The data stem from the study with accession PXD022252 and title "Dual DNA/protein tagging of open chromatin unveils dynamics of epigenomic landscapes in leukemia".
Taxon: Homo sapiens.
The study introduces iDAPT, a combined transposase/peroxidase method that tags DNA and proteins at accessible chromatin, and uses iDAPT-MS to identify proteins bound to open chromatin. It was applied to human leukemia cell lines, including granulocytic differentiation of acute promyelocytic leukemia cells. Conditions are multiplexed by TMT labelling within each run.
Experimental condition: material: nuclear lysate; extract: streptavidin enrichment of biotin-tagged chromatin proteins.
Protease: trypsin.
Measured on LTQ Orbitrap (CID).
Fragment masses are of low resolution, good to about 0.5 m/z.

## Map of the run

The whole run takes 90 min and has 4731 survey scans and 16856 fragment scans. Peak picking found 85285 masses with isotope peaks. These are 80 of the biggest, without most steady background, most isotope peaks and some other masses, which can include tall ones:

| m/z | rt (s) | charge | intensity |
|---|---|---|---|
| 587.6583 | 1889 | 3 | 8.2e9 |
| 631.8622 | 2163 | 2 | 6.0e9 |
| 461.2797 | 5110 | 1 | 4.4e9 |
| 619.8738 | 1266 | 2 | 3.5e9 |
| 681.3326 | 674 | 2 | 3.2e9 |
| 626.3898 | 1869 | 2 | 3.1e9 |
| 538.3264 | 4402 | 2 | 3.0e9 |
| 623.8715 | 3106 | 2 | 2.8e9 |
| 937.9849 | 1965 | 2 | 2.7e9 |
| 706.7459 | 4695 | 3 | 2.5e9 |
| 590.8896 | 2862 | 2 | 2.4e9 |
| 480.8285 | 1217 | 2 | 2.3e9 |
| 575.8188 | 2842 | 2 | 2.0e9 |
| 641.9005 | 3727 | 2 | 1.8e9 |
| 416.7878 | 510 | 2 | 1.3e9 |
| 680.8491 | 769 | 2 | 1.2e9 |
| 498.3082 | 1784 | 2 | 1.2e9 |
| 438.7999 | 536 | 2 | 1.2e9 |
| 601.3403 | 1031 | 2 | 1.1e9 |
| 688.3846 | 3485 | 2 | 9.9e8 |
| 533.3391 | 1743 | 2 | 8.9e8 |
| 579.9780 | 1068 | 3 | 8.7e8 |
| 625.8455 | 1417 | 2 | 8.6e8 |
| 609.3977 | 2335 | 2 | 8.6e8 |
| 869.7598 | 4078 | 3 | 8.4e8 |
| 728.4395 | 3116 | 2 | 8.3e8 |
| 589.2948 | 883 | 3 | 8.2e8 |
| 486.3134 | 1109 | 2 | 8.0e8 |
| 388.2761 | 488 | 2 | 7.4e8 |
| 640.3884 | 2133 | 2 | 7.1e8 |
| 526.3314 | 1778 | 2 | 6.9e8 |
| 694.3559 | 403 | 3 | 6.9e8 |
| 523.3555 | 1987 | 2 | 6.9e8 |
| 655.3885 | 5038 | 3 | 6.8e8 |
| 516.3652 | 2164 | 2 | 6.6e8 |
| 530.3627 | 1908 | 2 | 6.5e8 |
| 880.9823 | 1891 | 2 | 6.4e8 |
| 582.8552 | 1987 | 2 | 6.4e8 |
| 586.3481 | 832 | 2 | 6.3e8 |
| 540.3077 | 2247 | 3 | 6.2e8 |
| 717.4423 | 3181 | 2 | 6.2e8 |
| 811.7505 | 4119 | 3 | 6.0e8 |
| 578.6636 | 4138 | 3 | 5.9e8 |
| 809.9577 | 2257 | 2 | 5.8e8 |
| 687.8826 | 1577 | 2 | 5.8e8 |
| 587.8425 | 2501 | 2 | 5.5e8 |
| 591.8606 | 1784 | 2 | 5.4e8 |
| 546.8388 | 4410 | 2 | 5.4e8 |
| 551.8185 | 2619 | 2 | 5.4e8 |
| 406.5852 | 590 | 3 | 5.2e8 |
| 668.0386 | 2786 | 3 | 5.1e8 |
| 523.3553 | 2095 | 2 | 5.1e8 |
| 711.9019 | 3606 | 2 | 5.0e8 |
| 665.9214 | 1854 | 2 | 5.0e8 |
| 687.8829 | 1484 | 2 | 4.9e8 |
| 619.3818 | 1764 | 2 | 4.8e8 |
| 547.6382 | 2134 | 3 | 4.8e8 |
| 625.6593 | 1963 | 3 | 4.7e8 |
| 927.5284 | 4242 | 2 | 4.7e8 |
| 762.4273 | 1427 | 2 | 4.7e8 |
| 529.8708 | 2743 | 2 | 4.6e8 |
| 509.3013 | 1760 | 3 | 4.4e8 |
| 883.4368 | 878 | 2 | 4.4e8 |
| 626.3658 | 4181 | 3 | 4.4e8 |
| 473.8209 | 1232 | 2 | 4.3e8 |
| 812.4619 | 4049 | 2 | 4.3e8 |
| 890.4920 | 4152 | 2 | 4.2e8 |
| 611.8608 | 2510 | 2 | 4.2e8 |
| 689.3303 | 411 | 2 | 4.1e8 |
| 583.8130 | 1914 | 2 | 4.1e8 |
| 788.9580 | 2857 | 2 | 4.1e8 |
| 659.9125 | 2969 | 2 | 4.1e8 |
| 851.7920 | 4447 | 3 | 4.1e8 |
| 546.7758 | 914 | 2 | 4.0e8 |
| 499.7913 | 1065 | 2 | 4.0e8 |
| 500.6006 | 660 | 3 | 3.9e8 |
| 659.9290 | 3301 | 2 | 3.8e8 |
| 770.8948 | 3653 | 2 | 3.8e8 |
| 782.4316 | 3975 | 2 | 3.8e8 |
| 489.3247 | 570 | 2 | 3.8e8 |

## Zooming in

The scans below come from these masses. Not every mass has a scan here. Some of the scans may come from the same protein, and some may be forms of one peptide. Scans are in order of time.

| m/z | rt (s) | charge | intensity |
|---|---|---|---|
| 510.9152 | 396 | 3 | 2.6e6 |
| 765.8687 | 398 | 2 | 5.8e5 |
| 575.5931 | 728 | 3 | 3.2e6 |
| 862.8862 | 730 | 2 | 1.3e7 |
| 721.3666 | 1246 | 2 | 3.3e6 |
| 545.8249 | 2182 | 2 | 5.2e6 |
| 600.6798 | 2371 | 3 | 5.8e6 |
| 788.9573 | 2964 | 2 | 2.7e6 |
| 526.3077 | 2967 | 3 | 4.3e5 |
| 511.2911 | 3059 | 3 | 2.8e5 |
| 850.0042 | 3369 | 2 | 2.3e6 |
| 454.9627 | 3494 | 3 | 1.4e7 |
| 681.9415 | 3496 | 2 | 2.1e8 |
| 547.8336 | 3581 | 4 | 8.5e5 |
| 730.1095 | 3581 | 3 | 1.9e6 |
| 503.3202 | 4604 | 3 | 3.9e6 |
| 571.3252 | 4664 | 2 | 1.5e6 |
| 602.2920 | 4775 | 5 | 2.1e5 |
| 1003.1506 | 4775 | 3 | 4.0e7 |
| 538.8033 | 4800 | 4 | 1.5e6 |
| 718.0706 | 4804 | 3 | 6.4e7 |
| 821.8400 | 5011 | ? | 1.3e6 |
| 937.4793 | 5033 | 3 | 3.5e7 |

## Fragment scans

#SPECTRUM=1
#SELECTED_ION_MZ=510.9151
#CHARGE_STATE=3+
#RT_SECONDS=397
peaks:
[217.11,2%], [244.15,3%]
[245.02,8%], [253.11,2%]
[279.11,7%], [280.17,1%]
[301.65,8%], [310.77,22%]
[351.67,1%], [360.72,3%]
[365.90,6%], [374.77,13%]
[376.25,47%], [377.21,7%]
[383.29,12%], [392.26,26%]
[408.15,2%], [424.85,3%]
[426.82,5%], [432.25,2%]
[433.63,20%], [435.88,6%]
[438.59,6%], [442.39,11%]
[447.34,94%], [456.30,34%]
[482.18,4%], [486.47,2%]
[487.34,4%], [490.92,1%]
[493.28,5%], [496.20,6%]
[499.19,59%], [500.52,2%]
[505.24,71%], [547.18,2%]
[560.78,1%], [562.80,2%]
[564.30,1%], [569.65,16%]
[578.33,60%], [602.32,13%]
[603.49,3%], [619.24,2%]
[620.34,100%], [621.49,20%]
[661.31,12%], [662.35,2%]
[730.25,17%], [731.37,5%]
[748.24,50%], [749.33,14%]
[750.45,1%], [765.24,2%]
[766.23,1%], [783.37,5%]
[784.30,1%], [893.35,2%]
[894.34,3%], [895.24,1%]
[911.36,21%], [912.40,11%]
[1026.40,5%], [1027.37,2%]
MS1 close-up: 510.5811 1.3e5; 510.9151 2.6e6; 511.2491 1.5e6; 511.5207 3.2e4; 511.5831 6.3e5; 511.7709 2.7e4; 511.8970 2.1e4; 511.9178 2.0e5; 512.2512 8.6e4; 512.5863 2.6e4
Call: (+229.16)-SDDNSYDEK(+229.16)
Estimated confidence: firm, 99%
Protein: Serine--tRNA ligase, cytoplasmic (SARS1, P49591)
Interpreted peaks:
m/z 310.77: y3²⁺
m/z 374.77: b5²⁺
m/z 376.25: y1
m/z 377.21: y1 13C
m/z 383.29: y4-H2O²⁺
m/z 392.26: y4²⁺
m/z 426.82: y5-H2O²⁺
m/z 432.25: b2
m/z 435.88: y5²⁺
m/z 447.34: b6-H2O²⁺
m/z 456.30: b6²⁺
m/z 487.34: y2-H2O
m/z 547.18: b3
m/z 569.65: b8-H2O²⁺ or b8-NH3²⁺
m/z 578.33: b8²⁺
m/z 602.32: y3-H2O
m/z 603.49: y3-H2O 13C
m/z 620.34: y3
m/z 621.49: y3 13C
m/z 661.31: b4
m/z 662.35: b4 13C
m/z 730.25: b5-H2O
m/z 731.37: b5-H2O 13C
m/z 748.24: b5
m/z 749.33: b5 13C
m/z 783.37: y4
m/z 784.30: y4 13C
m/z 894.34: b6-NH3
m/z 895.24: b6-NH3 13C
m/z 911.36: b6
m/z 912.40: b6 13C
m/z 1026.40: b7
m/z 1027.37: b7 13C

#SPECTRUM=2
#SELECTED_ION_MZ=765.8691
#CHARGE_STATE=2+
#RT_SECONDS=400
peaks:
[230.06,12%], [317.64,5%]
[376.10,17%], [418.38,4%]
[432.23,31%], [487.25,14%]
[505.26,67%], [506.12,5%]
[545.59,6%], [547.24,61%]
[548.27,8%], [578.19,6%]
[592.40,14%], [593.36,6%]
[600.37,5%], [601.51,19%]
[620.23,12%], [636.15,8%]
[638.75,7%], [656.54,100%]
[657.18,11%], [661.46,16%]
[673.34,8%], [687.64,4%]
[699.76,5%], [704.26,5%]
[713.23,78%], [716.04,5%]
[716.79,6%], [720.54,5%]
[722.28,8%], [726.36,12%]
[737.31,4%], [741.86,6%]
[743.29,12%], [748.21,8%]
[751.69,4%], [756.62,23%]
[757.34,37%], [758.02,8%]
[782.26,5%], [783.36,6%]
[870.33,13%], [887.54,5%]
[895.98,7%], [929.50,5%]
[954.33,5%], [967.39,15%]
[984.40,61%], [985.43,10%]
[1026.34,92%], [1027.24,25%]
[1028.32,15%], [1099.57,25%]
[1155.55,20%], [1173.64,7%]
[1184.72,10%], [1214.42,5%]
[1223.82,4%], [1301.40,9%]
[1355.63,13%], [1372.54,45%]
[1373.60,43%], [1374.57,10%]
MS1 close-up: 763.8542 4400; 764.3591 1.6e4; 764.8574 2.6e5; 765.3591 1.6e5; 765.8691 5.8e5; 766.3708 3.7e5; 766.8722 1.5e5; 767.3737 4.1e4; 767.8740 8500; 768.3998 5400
The same neutral mass as scan 1, at another charge and at about the same time. The peaks in common include that scan's b2, b3, b4, b5, b7, y1, y3 and y4.
Call: (+229.16)-SDDNSYDEK(+229.16)
Estimated confidence: firm, 99%
Protein: Serine--tRNA ligase, cytoplasmic (SARS1, P49591)
Interpreted peaks:
m/z 376.10: y1
m/z 432.23: b2
m/z 487.25: y2-H2O
m/z 505.26: y2
m/z 506.12: y2 13C
m/z 547.24: b3
m/z 548.27: b3 13C
m/z 620.23: y3
m/z 661.46: b4
m/z 748.21: b5
m/z 756.62: precursor-H2O²⁺
m/z 783.36: y4
m/z 870.33: y5
m/z 967.39: y6-NH3
m/z 984.40: y6
m/z 985.43: y6 13C
m/z 1026.34: b7
m/z 1027.24: b7 13C
m/z 1099.57: y7
m/z 1155.55: b8
m/z 1214.42: y8

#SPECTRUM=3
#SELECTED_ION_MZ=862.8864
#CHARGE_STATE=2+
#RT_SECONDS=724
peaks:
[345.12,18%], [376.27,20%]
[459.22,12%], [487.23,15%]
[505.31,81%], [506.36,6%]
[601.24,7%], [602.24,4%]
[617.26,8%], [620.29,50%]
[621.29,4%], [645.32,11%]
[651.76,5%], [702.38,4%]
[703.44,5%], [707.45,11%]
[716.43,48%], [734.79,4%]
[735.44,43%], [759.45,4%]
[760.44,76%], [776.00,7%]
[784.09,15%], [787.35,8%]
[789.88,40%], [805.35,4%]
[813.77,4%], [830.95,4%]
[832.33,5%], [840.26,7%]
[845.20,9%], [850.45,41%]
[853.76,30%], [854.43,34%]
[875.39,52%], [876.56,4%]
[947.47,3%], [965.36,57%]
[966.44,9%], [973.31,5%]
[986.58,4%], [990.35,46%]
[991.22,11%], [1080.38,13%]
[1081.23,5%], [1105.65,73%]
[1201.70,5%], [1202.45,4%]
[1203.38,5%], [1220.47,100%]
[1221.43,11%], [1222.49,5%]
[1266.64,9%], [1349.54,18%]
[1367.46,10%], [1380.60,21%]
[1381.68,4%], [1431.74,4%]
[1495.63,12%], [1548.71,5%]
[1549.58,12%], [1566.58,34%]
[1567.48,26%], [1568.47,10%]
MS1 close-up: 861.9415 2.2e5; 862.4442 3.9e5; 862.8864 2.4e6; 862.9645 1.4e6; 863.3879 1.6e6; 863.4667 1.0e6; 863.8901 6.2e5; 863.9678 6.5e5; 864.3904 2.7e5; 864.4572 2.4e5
Call: (+229.16)-DNWDDDDDEK(+229.16)
Estimated confidence: firm, 99%
Protein: Eukaryotic translation initiation factor 3 subunit J (EIF3J, O75822)
Interpreted peaks:
m/z 345.12: b1
m/z 376.27: y1
m/z 459.22: b2
m/z 487.23: y2-H2O
m/z 505.31: y2
m/z 506.36: y2 13C
m/z 617.26: a3
m/z 620.29: y3
m/z 621.29: y3 13C
m/z 645.32: b3
m/z 735.44: y4
m/z 760.44: b4
m/z 832.33: y5-H2O
m/z 850.45: y5
m/z 853.76: precursor-H2O²⁺
m/z 875.39: b5
m/z 876.56: b5 13C
m/z 947.47: y6-H2O
m/z 965.36: y6
m/z 966.44: y6 13C
m/z 973.31: b6-NH3
m/z 990.35: b6
m/z 991.22: b6 13C
m/z 1080.38: y7
m/z 1081.23: y7 13C
m/z 1105.65: b7
m/z 1202.45: b8-H2O
m/z 1203.38: b8-NH3
m/z 1220.47: b8
m/z 1221.43: b8 13C
m/z 1266.64: y8
m/z 1349.54: b9
m/z 1380.60: y9
m/z 1381.68: y9 13C

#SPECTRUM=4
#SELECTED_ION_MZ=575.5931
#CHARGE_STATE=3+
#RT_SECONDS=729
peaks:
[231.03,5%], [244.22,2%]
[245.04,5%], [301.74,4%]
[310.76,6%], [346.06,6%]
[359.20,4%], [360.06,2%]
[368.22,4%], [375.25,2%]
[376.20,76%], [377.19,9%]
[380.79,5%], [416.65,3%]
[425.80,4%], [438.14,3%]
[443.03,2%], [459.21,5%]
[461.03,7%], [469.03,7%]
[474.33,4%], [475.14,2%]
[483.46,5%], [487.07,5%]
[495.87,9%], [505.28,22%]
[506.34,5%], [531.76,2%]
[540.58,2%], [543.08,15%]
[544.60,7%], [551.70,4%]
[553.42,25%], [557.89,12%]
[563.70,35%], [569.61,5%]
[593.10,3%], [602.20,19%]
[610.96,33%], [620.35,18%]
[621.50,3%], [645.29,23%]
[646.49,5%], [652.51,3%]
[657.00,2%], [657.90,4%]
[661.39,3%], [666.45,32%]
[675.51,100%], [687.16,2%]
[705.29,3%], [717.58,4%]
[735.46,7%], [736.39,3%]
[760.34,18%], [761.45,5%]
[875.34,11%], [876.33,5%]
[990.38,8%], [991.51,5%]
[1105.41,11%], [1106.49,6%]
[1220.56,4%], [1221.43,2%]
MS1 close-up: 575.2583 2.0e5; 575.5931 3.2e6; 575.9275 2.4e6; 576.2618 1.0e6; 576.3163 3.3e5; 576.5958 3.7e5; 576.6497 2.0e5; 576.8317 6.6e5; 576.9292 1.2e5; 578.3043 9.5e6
Same neutral mass as scan 3, in a different charge state and at about the same time. The peaks in common include that scan's b5, b6, b7, b8, y1, y2, y3 and y4.
Call: (+229.16)-DNWDDDDDEK(+229.16)
Estimated confidence: firm, 99%
Protein: Eukaryotic translation initiation factor 3 subunit J (EIF3J, O75822)
Interpreted peaks:
m/z 310.76: y3²⁺
m/z 368.22: y4²⁺
m/z 376.20: y1
m/z 377.19: y1 13C
m/z 425.80: y5²⁺
m/z 438.14: b5²⁺
m/z 459.21: b2
m/z 495.87: b6²⁺
m/z 505.28: y2
m/z 506.34: y2 13C
m/z 553.42: b7²⁺
m/z 610.96: b8²⁺
m/z 620.35: y3
m/z 621.50: y3 13C
m/z 645.29: b3
m/z 646.49: b3 13C
m/z 666.45: b9-H2O²⁺
m/z 675.51: b9²⁺
m/z 735.46: y4
m/z 736.39: y4 13C
m/z 760.34: b4
m/z 761.45: b4 13C
m/z 875.34: b5
m/z 876.33: b5 13C
m/z 990.38: b6
m/z 991.51: b6 13C
m/z 1105.41: b7
m/z 1106.49: b7 13C
m/z 1220.56: b8
m/z 1221.43: b8 13C

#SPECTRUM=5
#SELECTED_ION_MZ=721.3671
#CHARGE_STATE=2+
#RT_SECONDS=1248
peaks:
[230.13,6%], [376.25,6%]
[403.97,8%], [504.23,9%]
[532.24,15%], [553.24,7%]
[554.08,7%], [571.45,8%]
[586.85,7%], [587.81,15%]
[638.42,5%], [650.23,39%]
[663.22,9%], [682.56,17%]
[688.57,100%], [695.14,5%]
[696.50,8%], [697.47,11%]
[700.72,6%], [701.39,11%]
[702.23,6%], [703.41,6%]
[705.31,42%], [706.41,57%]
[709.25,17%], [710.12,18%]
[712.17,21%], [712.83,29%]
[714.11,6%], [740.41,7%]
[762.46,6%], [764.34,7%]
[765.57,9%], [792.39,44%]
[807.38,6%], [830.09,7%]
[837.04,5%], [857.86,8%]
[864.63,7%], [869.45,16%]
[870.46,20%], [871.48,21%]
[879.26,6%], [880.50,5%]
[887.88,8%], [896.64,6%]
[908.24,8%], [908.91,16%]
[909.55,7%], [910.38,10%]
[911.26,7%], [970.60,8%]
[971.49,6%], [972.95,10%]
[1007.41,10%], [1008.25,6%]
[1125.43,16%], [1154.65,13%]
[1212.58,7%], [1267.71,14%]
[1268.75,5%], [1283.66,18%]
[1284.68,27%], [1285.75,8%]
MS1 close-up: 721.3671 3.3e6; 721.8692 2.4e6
Call: (+229.16)-SSQMESQFLR
Estimated confidence: firm, 99%
Protein: Outer kinetochore KNL1 complex subunit KNL1 (KNL1, Q8NG31)
Interpreted peaks:
m/z 376.25: a2
m/z 504.23: a3
m/z 532.24: b3
m/z 650.23: y5
m/z 663.22: b4
m/z 712.17: precursor-H2O²⁺
m/z 762.46: y6-NH3
m/z 764.34: a5
m/z 792.39: b5
m/z 879.26: b6
m/z 910.38: y7
m/z 911.26: y7 13C
m/z 1007.41: b7
m/z 1008.25: b7 13C
m/z 1125.43: y9
m/z 1154.65: b8
m/z 1267.71: b9
m/z 1268.75: b9 13C

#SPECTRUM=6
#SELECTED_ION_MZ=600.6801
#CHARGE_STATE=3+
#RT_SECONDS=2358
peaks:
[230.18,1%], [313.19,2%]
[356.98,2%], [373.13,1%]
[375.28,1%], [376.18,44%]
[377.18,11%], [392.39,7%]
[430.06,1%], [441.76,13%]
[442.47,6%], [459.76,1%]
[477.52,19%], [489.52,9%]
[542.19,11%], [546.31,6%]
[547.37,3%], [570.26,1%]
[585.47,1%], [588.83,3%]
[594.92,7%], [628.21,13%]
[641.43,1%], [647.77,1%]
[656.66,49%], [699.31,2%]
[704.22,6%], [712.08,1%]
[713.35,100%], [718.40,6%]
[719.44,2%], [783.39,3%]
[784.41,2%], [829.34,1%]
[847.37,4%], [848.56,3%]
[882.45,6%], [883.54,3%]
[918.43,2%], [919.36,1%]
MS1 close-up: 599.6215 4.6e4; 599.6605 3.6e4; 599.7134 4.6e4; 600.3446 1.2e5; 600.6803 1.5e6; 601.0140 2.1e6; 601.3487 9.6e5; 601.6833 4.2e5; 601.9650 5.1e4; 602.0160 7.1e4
Call: (+229.16)-SPGVAAAVAEDGGLK(+229.16)
Estimated confidence: firm, 99%
Protein: DCN1-like protein 5 (DCUN1D5, Q9BTE7)
Interpreted peaks:
m/z 376.18: y1
m/z 377.18: y1 13C
m/z 392.39: b7²⁺
m/z 441.76: b8²⁺
m/z 477.52: b9²⁺
m/z 542.19: b10²⁺ or a4
m/z 546.31: y3
m/z 547.37: y3 13C
m/z 570.26: b4
m/z 628.21: b12²⁺
m/z 656.66: b13²⁺
m/z 713.35: b14²⁺
m/z 718.40: y5
m/z 719.44: y5 13C
m/z 783.39: b7
m/z 847.37: y6
m/z 882.45: b8
m/z 883.54: b8 13C
m/z 918.43: y7
m/z 919.36: y7 13C

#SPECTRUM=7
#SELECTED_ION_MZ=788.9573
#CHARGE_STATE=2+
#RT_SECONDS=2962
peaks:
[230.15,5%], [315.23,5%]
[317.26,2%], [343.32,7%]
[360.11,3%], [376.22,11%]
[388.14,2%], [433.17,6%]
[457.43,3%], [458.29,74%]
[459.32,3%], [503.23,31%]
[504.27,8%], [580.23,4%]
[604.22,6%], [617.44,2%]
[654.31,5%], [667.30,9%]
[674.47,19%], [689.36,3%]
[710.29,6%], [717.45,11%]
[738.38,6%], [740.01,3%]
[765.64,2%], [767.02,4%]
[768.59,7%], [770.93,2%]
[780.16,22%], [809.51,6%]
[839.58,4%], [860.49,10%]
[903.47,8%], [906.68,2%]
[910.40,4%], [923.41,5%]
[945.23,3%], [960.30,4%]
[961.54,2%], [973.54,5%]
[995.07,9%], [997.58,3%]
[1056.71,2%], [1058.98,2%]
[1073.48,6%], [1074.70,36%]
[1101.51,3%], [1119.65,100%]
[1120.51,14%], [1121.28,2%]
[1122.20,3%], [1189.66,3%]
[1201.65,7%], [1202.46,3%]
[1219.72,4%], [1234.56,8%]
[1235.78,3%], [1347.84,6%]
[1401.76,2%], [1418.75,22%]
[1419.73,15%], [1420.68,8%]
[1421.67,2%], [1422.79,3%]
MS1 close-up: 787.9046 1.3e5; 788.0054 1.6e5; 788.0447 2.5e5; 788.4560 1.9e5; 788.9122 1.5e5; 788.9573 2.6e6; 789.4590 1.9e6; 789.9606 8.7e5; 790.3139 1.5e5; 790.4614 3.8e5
Call: (+229.16)-LDPVNAASFGK(+229.16)
Estimated confidence: firm, 99%
Protein: Transcription factor RFX3 (RFX3, P48380) (or a close relative)
Interpreted peaks:
m/z 315.23: a1
m/z 343.32: b1
m/z 376.22: y1
m/z 433.17: y2
m/z 458.29: b2
m/z 459.32: b2 13C
m/z 580.23: y3
m/z 654.31: b4
m/z 667.30: y4
m/z 738.38: y5
m/z 768.59: b5
m/z 780.16: precursor-H2O²⁺
m/z 809.51: y6
m/z 839.58: b6
m/z 910.40: b7
m/z 923.41: y7
m/z 997.58: b8
m/z 1101.51: y9-H2O
m/z 1119.65: y9
m/z 1120.51: y9 13C
m/z 1201.65: b10
m/z 1202.46: b10 13C
m/z 1234.56: y10

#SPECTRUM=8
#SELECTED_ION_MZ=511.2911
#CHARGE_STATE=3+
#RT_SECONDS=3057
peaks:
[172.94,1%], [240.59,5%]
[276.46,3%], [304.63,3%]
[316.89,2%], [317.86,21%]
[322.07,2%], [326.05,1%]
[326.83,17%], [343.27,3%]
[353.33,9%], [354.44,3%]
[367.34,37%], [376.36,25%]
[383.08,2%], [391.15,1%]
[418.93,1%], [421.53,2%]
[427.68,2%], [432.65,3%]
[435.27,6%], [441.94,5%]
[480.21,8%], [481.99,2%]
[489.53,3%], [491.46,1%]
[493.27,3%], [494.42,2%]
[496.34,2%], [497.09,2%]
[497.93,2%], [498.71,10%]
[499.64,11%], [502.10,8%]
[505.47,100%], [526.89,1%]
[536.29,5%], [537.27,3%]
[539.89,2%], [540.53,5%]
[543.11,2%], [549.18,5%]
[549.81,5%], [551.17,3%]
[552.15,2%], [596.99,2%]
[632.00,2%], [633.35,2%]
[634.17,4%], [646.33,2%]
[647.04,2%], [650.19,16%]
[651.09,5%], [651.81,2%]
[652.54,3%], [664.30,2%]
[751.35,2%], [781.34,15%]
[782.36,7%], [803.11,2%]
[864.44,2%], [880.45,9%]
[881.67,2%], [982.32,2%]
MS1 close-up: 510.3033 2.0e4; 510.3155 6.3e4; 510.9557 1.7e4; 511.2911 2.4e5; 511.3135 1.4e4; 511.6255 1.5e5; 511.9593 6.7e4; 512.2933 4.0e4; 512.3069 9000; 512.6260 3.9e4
Call: (+229.16)-LHATVMNTLFR
Estimated confidence: firm, 99%
Protein: Activating signal cointegrator 1 complex subunit 1 (ASCC1, Q8N9N2)
Interpreted peaks:
m/z 240.59: b2²⁺
m/z 317.86: b4-H2O²⁺
m/z 322.07: y2
m/z 326.83: b4²⁺
m/z 343.27: b1
m/z 367.34: b5-H2O²⁺
m/z 376.36: b5²⁺
m/z 435.27: y3
m/z 441.94: b6²⁺
m/z 480.21: b2
m/z 498.71: b7²⁺
m/z 505.47: precursor-H2O³⁺
m/z 536.29: y4
m/z 549.18: b8²⁺
m/z 551.17: b3
m/z 650.19: y5
m/z 651.09: y5 13C
m/z 751.35: b5
m/z 781.34: y6
m/z 782.36: y6 13C
m/z 880.45: y7

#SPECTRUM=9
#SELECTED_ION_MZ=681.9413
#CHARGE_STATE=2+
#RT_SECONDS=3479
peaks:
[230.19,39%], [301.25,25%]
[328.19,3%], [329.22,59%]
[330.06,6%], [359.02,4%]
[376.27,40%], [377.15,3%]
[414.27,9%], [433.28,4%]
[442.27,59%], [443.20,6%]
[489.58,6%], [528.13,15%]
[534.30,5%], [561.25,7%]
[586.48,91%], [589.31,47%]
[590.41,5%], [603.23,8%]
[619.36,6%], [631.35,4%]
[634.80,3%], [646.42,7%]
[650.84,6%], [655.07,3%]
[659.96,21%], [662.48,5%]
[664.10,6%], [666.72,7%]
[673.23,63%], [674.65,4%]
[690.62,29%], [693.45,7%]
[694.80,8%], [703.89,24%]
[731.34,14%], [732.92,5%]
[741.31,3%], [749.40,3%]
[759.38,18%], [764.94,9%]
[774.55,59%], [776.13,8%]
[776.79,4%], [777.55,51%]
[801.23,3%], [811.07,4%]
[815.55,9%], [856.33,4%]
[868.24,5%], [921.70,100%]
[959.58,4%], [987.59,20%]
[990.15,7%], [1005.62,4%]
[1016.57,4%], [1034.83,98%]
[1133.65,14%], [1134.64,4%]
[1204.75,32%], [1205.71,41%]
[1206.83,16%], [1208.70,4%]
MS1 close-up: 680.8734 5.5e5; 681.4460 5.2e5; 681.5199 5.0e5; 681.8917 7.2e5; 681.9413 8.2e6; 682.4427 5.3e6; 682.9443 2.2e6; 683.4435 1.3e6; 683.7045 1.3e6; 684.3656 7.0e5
Call: (+229.16)-VIFTSPIK(+229.16)
Estimated confidence: firm, 99%
Protein: Exosome RNA helicase MTR4 (MTREX, P42285)
Interpreted peaks:
m/z 301.25: a1
m/z 329.22: b1
m/z 376.27: y1
m/z 377.15: y1 13C
m/z 414.27: a2
m/z 442.27: b2
m/z 443.20: b2 13C
m/z 489.58: y2
m/z 586.48: y3
m/z 589.31: b3
m/z 590.41: b3 13C
m/z 662.48: a4
m/z 673.23: precursor-H2O²⁺
m/z 690.62: b4
m/z 759.38: b5-H2O
m/z 774.55: y5
m/z 777.55: b5
m/z 921.70: y6
m/z 987.59: b7
m/z 1016.57: y7-H2O
m/z 1034.83: y7

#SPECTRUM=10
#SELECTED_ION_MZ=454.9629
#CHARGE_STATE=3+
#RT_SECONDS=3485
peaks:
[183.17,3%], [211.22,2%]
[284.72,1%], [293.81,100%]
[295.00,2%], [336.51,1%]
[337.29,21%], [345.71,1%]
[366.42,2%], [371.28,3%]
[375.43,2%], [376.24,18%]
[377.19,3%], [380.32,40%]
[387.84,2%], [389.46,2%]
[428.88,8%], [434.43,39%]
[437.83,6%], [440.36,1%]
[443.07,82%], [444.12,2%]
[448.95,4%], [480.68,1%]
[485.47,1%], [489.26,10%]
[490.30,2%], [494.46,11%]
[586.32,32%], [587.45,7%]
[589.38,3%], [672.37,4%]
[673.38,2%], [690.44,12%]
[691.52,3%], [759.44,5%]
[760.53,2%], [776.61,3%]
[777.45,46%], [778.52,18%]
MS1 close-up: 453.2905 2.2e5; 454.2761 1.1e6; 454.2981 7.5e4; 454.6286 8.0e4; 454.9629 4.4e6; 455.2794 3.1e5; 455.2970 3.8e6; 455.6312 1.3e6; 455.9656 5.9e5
The same neutral mass as scan 9, at another charge and at about the same time. The peaks in common include that scan's b3, b4, b5, y1, y2 and y3.
Call: (+229.16)-VIFTSPIK(+229.16)
Estimated confidence: firm, 99%
Protein: Exosome RNA helicase MTR4 (MTREX, P42285)
Interpreted peaks:
m/z 293.81: y3²⁺
m/z 337.29: y4²⁺
m/z 376.24: y1
m/z 377.19: y1 13C
m/z 380.32: b5-H2O²⁺
m/z 389.46: b5²⁺
m/z 428.88: b6-H2O²⁺
m/z 437.83: b6²⁺
m/z 448.95: precursor-H2O³⁺
m/z 489.26: y2
m/z 490.30: y2 13C
m/z 494.46: b7²⁺
m/z 586.32: y3
m/z 587.45: y3 13C
m/z 589.38: b3
m/z 672.37: b4-H2O
m/z 690.44: b4
m/z 691.52: b4 13C
m/z 759.44: b5-H2O
m/z 760.53: b5-H2O 13C
m/z 777.45: b5
m/z 778.52: b5 13C

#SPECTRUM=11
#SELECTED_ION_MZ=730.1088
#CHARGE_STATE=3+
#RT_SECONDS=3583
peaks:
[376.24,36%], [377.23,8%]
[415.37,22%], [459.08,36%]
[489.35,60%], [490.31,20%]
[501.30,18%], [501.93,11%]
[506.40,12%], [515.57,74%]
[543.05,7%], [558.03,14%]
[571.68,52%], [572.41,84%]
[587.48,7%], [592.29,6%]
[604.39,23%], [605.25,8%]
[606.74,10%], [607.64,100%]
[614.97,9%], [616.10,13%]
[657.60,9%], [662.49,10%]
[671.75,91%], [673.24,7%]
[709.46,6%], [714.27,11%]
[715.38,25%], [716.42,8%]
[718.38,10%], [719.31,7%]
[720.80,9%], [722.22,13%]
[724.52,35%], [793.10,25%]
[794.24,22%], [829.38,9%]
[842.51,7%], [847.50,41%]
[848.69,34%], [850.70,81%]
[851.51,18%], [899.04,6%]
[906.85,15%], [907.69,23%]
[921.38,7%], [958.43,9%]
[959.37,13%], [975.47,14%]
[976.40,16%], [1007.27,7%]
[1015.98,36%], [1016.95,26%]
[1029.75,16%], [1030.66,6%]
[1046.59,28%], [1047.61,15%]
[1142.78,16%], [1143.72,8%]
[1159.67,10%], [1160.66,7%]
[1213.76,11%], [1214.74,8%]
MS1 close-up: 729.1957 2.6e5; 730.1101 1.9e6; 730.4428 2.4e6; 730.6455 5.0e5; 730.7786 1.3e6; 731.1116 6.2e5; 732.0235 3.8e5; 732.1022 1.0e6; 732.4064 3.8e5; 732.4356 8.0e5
Call: (+229.16)-K(+229.16)LESILAQDQDLK(+229.16)
Estimated confidence: firm, 99%
Protein: Probable ATP-dependent RNA helicase DDX10 (DDX10, Q13206)
Interpreted peaks:
m/z 376.24: y1
m/z 377.23: y1 13C
m/z 415.37: b3²⁺
m/z 459.08: b4²⁺
m/z 489.35: y2
m/z 490.31: y2 13C
m/z 515.57: b5²⁺
m/z 587.48: b1
m/z 604.39: y3
m/z 605.25: y3 13C
m/z 607.64: b7²⁺
m/z 662.49: b8-H2O²⁺
m/z 671.75: b8²⁺
m/z 715.38: y4-NH3
m/z 716.42: y4-NH3 13C
m/z 793.10: b10²⁺
m/z 847.50: y5
m/z 850.70: b11²⁺
m/z 975.47: y6
m/z 1029.75: b5
m/z 1030.66: b5 13C
m/z 1046.59: y7
m/z 1047.61: y7 13C
m/z 1142.78: b6
m/z 1143.72: b6 13C
m/z 1159.67: y8
m/z 1160.66: y8 13C
m/z 1213.76: b7
m/z 1214.74: b7 13C

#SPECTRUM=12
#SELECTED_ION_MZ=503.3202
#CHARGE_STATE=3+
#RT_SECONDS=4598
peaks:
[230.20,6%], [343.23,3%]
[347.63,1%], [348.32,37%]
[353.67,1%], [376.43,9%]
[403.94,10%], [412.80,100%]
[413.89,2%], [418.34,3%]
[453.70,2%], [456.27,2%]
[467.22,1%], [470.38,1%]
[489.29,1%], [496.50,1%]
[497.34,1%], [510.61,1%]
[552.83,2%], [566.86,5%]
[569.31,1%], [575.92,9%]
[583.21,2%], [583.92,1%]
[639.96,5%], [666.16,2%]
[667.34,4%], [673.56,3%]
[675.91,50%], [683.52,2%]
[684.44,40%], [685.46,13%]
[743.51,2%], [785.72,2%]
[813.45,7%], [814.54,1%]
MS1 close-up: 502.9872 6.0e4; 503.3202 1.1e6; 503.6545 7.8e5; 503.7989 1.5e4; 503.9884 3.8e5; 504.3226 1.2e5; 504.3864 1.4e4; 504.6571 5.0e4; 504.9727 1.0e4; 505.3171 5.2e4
Call: (+229.16)-LLIDEAILK(+229.16) with a sodium ion in place of a proton (+21.982 Da); the site is not settled
Estimated confidence: good, 90%
Protein: Serine--tRNA ligase, cytoplasmic (SARS1, P49591)
Interpreted peaks:
m/z 343.23: b1
m/z 376.43: y1
m/z 403.94: y5-H2O²⁺
m/z 412.80: y5²⁺
m/z 418.34: b5²⁺
m/z 566.86: b8²⁺
m/z 673.56: y4
m/z 684.44: b4
m/z 685.46: b4 13C

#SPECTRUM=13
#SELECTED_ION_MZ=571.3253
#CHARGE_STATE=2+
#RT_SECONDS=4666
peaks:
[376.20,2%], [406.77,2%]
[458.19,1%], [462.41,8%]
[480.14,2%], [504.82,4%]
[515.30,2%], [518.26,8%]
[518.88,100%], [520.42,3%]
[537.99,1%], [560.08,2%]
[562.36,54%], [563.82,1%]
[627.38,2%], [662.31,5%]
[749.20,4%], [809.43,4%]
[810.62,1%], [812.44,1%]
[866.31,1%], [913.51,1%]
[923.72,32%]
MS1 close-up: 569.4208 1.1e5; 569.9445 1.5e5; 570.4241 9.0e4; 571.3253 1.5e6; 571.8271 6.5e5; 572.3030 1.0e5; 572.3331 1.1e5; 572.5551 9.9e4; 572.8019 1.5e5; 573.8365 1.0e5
Call: (+229.16)-VSVFFGGLS
Estimated confidence: firm, 99%
Protein: ATP-dependent RNA helicase DDX39A (DDX39A, O00148)
Interpreted peaks:
m/z 462.41: y5-H2O or b7²⁺
m/z 562.36: precursor-H2O²⁺
m/z 627.38: y6
m/z 662.31: b4
m/z 809.43: b5
m/z 810.62: b5 13C
m/z 923.72: b7

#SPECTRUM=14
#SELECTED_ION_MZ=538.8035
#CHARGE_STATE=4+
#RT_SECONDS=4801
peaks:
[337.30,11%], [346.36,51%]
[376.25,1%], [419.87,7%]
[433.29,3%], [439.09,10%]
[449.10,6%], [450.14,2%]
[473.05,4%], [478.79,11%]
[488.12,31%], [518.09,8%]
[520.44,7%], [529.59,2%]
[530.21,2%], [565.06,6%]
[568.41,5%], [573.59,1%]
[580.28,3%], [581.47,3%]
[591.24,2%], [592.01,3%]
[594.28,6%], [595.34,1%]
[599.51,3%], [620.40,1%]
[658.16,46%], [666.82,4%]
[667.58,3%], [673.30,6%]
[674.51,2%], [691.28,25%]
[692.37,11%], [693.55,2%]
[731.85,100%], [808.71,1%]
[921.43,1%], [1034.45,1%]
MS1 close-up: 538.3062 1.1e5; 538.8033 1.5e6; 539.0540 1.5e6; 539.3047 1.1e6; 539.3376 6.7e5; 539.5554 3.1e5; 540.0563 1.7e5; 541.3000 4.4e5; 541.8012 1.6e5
Call: (+229.16)-K(+229.16)LDLEAWFPGSGAFR
Estimated confidence: firm, 99%
Protein: Serine--tRNA ligase, cytoplasmic (SARS1, P49591)
Interpreted peaks:
m/z 337.30: y7-H2O²⁺
m/z 346.36: y7²⁺
m/z 419.87: y8²⁺
m/z 433.29: y4-NH3
m/z 565.06: b6²⁺
m/z 594.28: y6
m/z 595.34: y6 13C
m/z 658.16: b7²⁺
m/z 673.30: y7-H2O
m/z 691.28: y7
m/z 692.37: y7 13C
m/z 731.85: b8²⁺

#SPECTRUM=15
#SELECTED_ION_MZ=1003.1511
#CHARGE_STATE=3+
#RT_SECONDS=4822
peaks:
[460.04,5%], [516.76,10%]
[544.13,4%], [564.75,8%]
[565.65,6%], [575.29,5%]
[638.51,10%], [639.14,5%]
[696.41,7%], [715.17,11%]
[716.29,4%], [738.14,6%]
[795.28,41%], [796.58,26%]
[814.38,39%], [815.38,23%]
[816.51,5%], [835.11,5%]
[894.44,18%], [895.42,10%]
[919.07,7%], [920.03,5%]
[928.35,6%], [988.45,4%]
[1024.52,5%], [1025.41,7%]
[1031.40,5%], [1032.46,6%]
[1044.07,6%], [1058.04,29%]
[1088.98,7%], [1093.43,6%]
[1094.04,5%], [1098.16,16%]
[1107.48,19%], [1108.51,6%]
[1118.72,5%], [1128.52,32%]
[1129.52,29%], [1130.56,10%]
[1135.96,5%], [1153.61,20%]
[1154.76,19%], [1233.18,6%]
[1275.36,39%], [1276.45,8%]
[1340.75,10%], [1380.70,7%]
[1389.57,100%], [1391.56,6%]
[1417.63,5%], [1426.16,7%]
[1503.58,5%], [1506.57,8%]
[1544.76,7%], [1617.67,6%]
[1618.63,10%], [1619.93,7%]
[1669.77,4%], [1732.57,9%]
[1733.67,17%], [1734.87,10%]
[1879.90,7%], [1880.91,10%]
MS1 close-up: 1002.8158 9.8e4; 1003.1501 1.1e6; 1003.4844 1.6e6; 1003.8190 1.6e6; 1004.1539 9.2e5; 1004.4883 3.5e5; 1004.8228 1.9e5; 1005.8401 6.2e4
Call: (+229.16)-NTVGNVPLEWYDDFPHVGYDLDGR
Estimated confidence: firm, 99%
Protein: Ribosome biogenesis protein BOP1 (BOP1, Q14137)
Interpreted peaks:
m/z 460.04: y4
m/z 544.13: b3
m/z 564.75: y10²⁺
m/z 575.29: y5
m/z 638.51: y11²⁺
m/z 715.17: b5
m/z 716.29: b5 13C
m/z 738.14: y6
m/z 795.28: y7
m/z 814.38: b6
m/z 815.38: b6 13C
m/z 835.11: y14²⁺
m/z 894.44: y8
m/z 895.42: y8 13C
m/z 1024.52: b8
m/z 1031.40: y9
m/z 1107.48: b17²⁺
m/z 1128.52: y10
m/z 1129.52: y10 13C
m/z 1153.61: b9
m/z 1275.36: y11
m/z 1276.45: y11 13C
m/z 1617.67: b12
m/z 1732.57: b13
m/z 1879.90: b14
m/z 1880.91: b14 13C

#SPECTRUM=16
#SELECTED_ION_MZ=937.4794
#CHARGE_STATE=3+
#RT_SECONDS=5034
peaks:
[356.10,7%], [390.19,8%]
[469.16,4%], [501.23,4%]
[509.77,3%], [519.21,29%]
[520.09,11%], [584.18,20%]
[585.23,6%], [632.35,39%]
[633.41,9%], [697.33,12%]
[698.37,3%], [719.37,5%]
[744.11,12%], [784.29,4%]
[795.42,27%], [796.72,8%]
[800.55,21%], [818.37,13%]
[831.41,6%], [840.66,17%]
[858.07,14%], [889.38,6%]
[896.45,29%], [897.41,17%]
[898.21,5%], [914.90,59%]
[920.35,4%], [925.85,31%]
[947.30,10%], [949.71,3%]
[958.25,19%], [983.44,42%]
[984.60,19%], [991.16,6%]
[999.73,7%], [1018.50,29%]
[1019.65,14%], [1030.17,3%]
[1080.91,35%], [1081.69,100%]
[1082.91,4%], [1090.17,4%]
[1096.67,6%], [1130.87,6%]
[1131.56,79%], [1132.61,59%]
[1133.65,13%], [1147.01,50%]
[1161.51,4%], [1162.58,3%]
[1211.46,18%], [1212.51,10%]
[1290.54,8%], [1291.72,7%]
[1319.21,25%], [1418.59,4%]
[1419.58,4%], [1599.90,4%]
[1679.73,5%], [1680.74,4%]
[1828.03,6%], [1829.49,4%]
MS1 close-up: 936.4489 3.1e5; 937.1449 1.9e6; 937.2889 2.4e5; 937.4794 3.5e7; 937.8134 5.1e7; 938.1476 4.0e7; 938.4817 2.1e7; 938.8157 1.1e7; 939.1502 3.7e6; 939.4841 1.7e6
Call: (+229.16)-FEVNVAELPEEIDISTYIEQSR
Estimated confidence: firm, 99%
Protein: ATP-dependent RNA helicase DDX39A (DDX39A, O00148)
Interpreted peaks:
m/z 390.19: y3
m/z 501.23: y4-H2O
m/z 509.77: b7²⁺
m/z 519.21: y4
m/z 520.09: y4 13C
m/z 632.35: y5
m/z 633.41: y5 13C
m/z 719.37: b4
m/z 744.11: b11²⁺
m/z 795.42: y6
m/z 800.55: b12²⁺
m/z 818.37: b5
m/z 831.41: y14-H2O²⁺
m/z 840.66: y14²⁺
m/z 858.07: b13²⁺
m/z 889.38: b6
m/z 896.45: y7
m/z 897.41: y7 13C
m/z 914.90: b14²⁺
m/z 958.25: b15²⁺
m/z 983.44: y8
m/z 984.60: y8 13C
m/z 999.73: b16-H2O²⁺
m/z 1018.50: b7
m/z 1019.65: b7 13C
m/z 1080.91: b17-H2O²⁺
m/z 1090.17: b17²⁺
m/z 1096.67: y9
m/z 1131.56: b8
m/z 1132.61: b8 13C
m/z 1147.01: b18²⁺
m/z 1211.46: y10
m/z 1212.51: y10 13C
m/z 1599.90: b12
m/z 1679.73: y14
m/z 1680.74: y14 13C
m/z 1828.03: b14

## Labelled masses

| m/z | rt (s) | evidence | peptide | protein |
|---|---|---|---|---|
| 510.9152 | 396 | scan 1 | (+229.16)-SDDNSYDEK(+229.16) | SARS1 |
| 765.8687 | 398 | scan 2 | (+229.16)-SDDNSYDEK(+229.16) | SARS1 |
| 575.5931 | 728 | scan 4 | (+229.16)-DNWDDDDDEK(+229.16) | EIF3J |
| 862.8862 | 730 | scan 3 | (+229.16)-DNWDDDDDEK(+229.16) | EIF3J |
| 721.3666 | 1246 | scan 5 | (+229.16)-SSQMESQFLR | KNL1 |
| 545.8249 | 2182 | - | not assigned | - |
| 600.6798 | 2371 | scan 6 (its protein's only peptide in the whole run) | (+229.16)-SPGVAAAVAEDGGLK(+229.16) | DCUN1D5 (rests on one peptide) |
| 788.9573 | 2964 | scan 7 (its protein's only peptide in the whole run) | (+229.16)-LDPVNAASFGK(+229.16) | RFX3 (or a close relative) (rests on one peptide) |
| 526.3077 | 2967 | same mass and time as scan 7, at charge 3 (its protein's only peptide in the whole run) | (+229.16)-LDPVNAASFGK(+229.16) | RFX3 (or a close relative) (rests on one peptide) |
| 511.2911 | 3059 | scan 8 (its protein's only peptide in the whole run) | (+229.16)-LHATVMNTLFR | ASCC1 (rests on one peptide) |
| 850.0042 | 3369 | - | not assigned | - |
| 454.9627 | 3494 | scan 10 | (+229.16)-VIFTSPIK(+229.16) | MTREX |
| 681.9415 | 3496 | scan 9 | (+229.16)-VIFTSPIK(+229.16) | MTREX |
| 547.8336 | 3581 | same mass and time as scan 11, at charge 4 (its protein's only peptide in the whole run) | (+229.16)-K(+229.16)LESILAQDQDLK(+229.16) | DDX10 (rests on one peptide) |
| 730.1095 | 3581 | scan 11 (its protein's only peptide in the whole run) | (+229.16)-K(+229.16)LESILAQDQDLK(+229.16) | DDX10 (rests on one peptide) |
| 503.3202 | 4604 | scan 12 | (+229.16)-LLIDEAILK(+229.16) with a sodium ion in place of a proton (+21.982 Da) (unlocalised) | SARS1 |
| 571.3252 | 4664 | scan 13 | (+229.16)-VSVFFGGLS | DDX39A |
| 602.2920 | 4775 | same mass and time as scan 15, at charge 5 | (+229.16)-NTVGNVPLEWYDDFPHVGYDLDGR | BOP1 |
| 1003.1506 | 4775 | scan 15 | (+229.16)-NTVGNVPLEWYDDFPHVGYDLDGR | BOP1 |
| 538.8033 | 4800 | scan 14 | (+229.16)-K(+229.16)LDLEAWFPGSGAFR | SARS1 |
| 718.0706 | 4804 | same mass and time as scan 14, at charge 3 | (+229.16)-K(+229.16)LDLEAWFPGSGAFR | SARS1 |
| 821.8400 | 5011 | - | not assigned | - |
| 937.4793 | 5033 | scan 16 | (+229.16)-FEVNVAELPEEIDISTYIEQSR | DDX39A |

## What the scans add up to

- Scans 1, 2, 12 and 14: 3 peptides of Serine--tRNA ligase, cytoplasmic (SARS1, P49591). These scans cover residues 108-116, 258-266 and 376-390 of its 514 residues.
- Scans 13 and 16: 2 peptides of ATP-dependent RNA helicase DDX39A (DDX39A, O00148). These scans cover residues 144-152 and 406-427 of its 427 residues.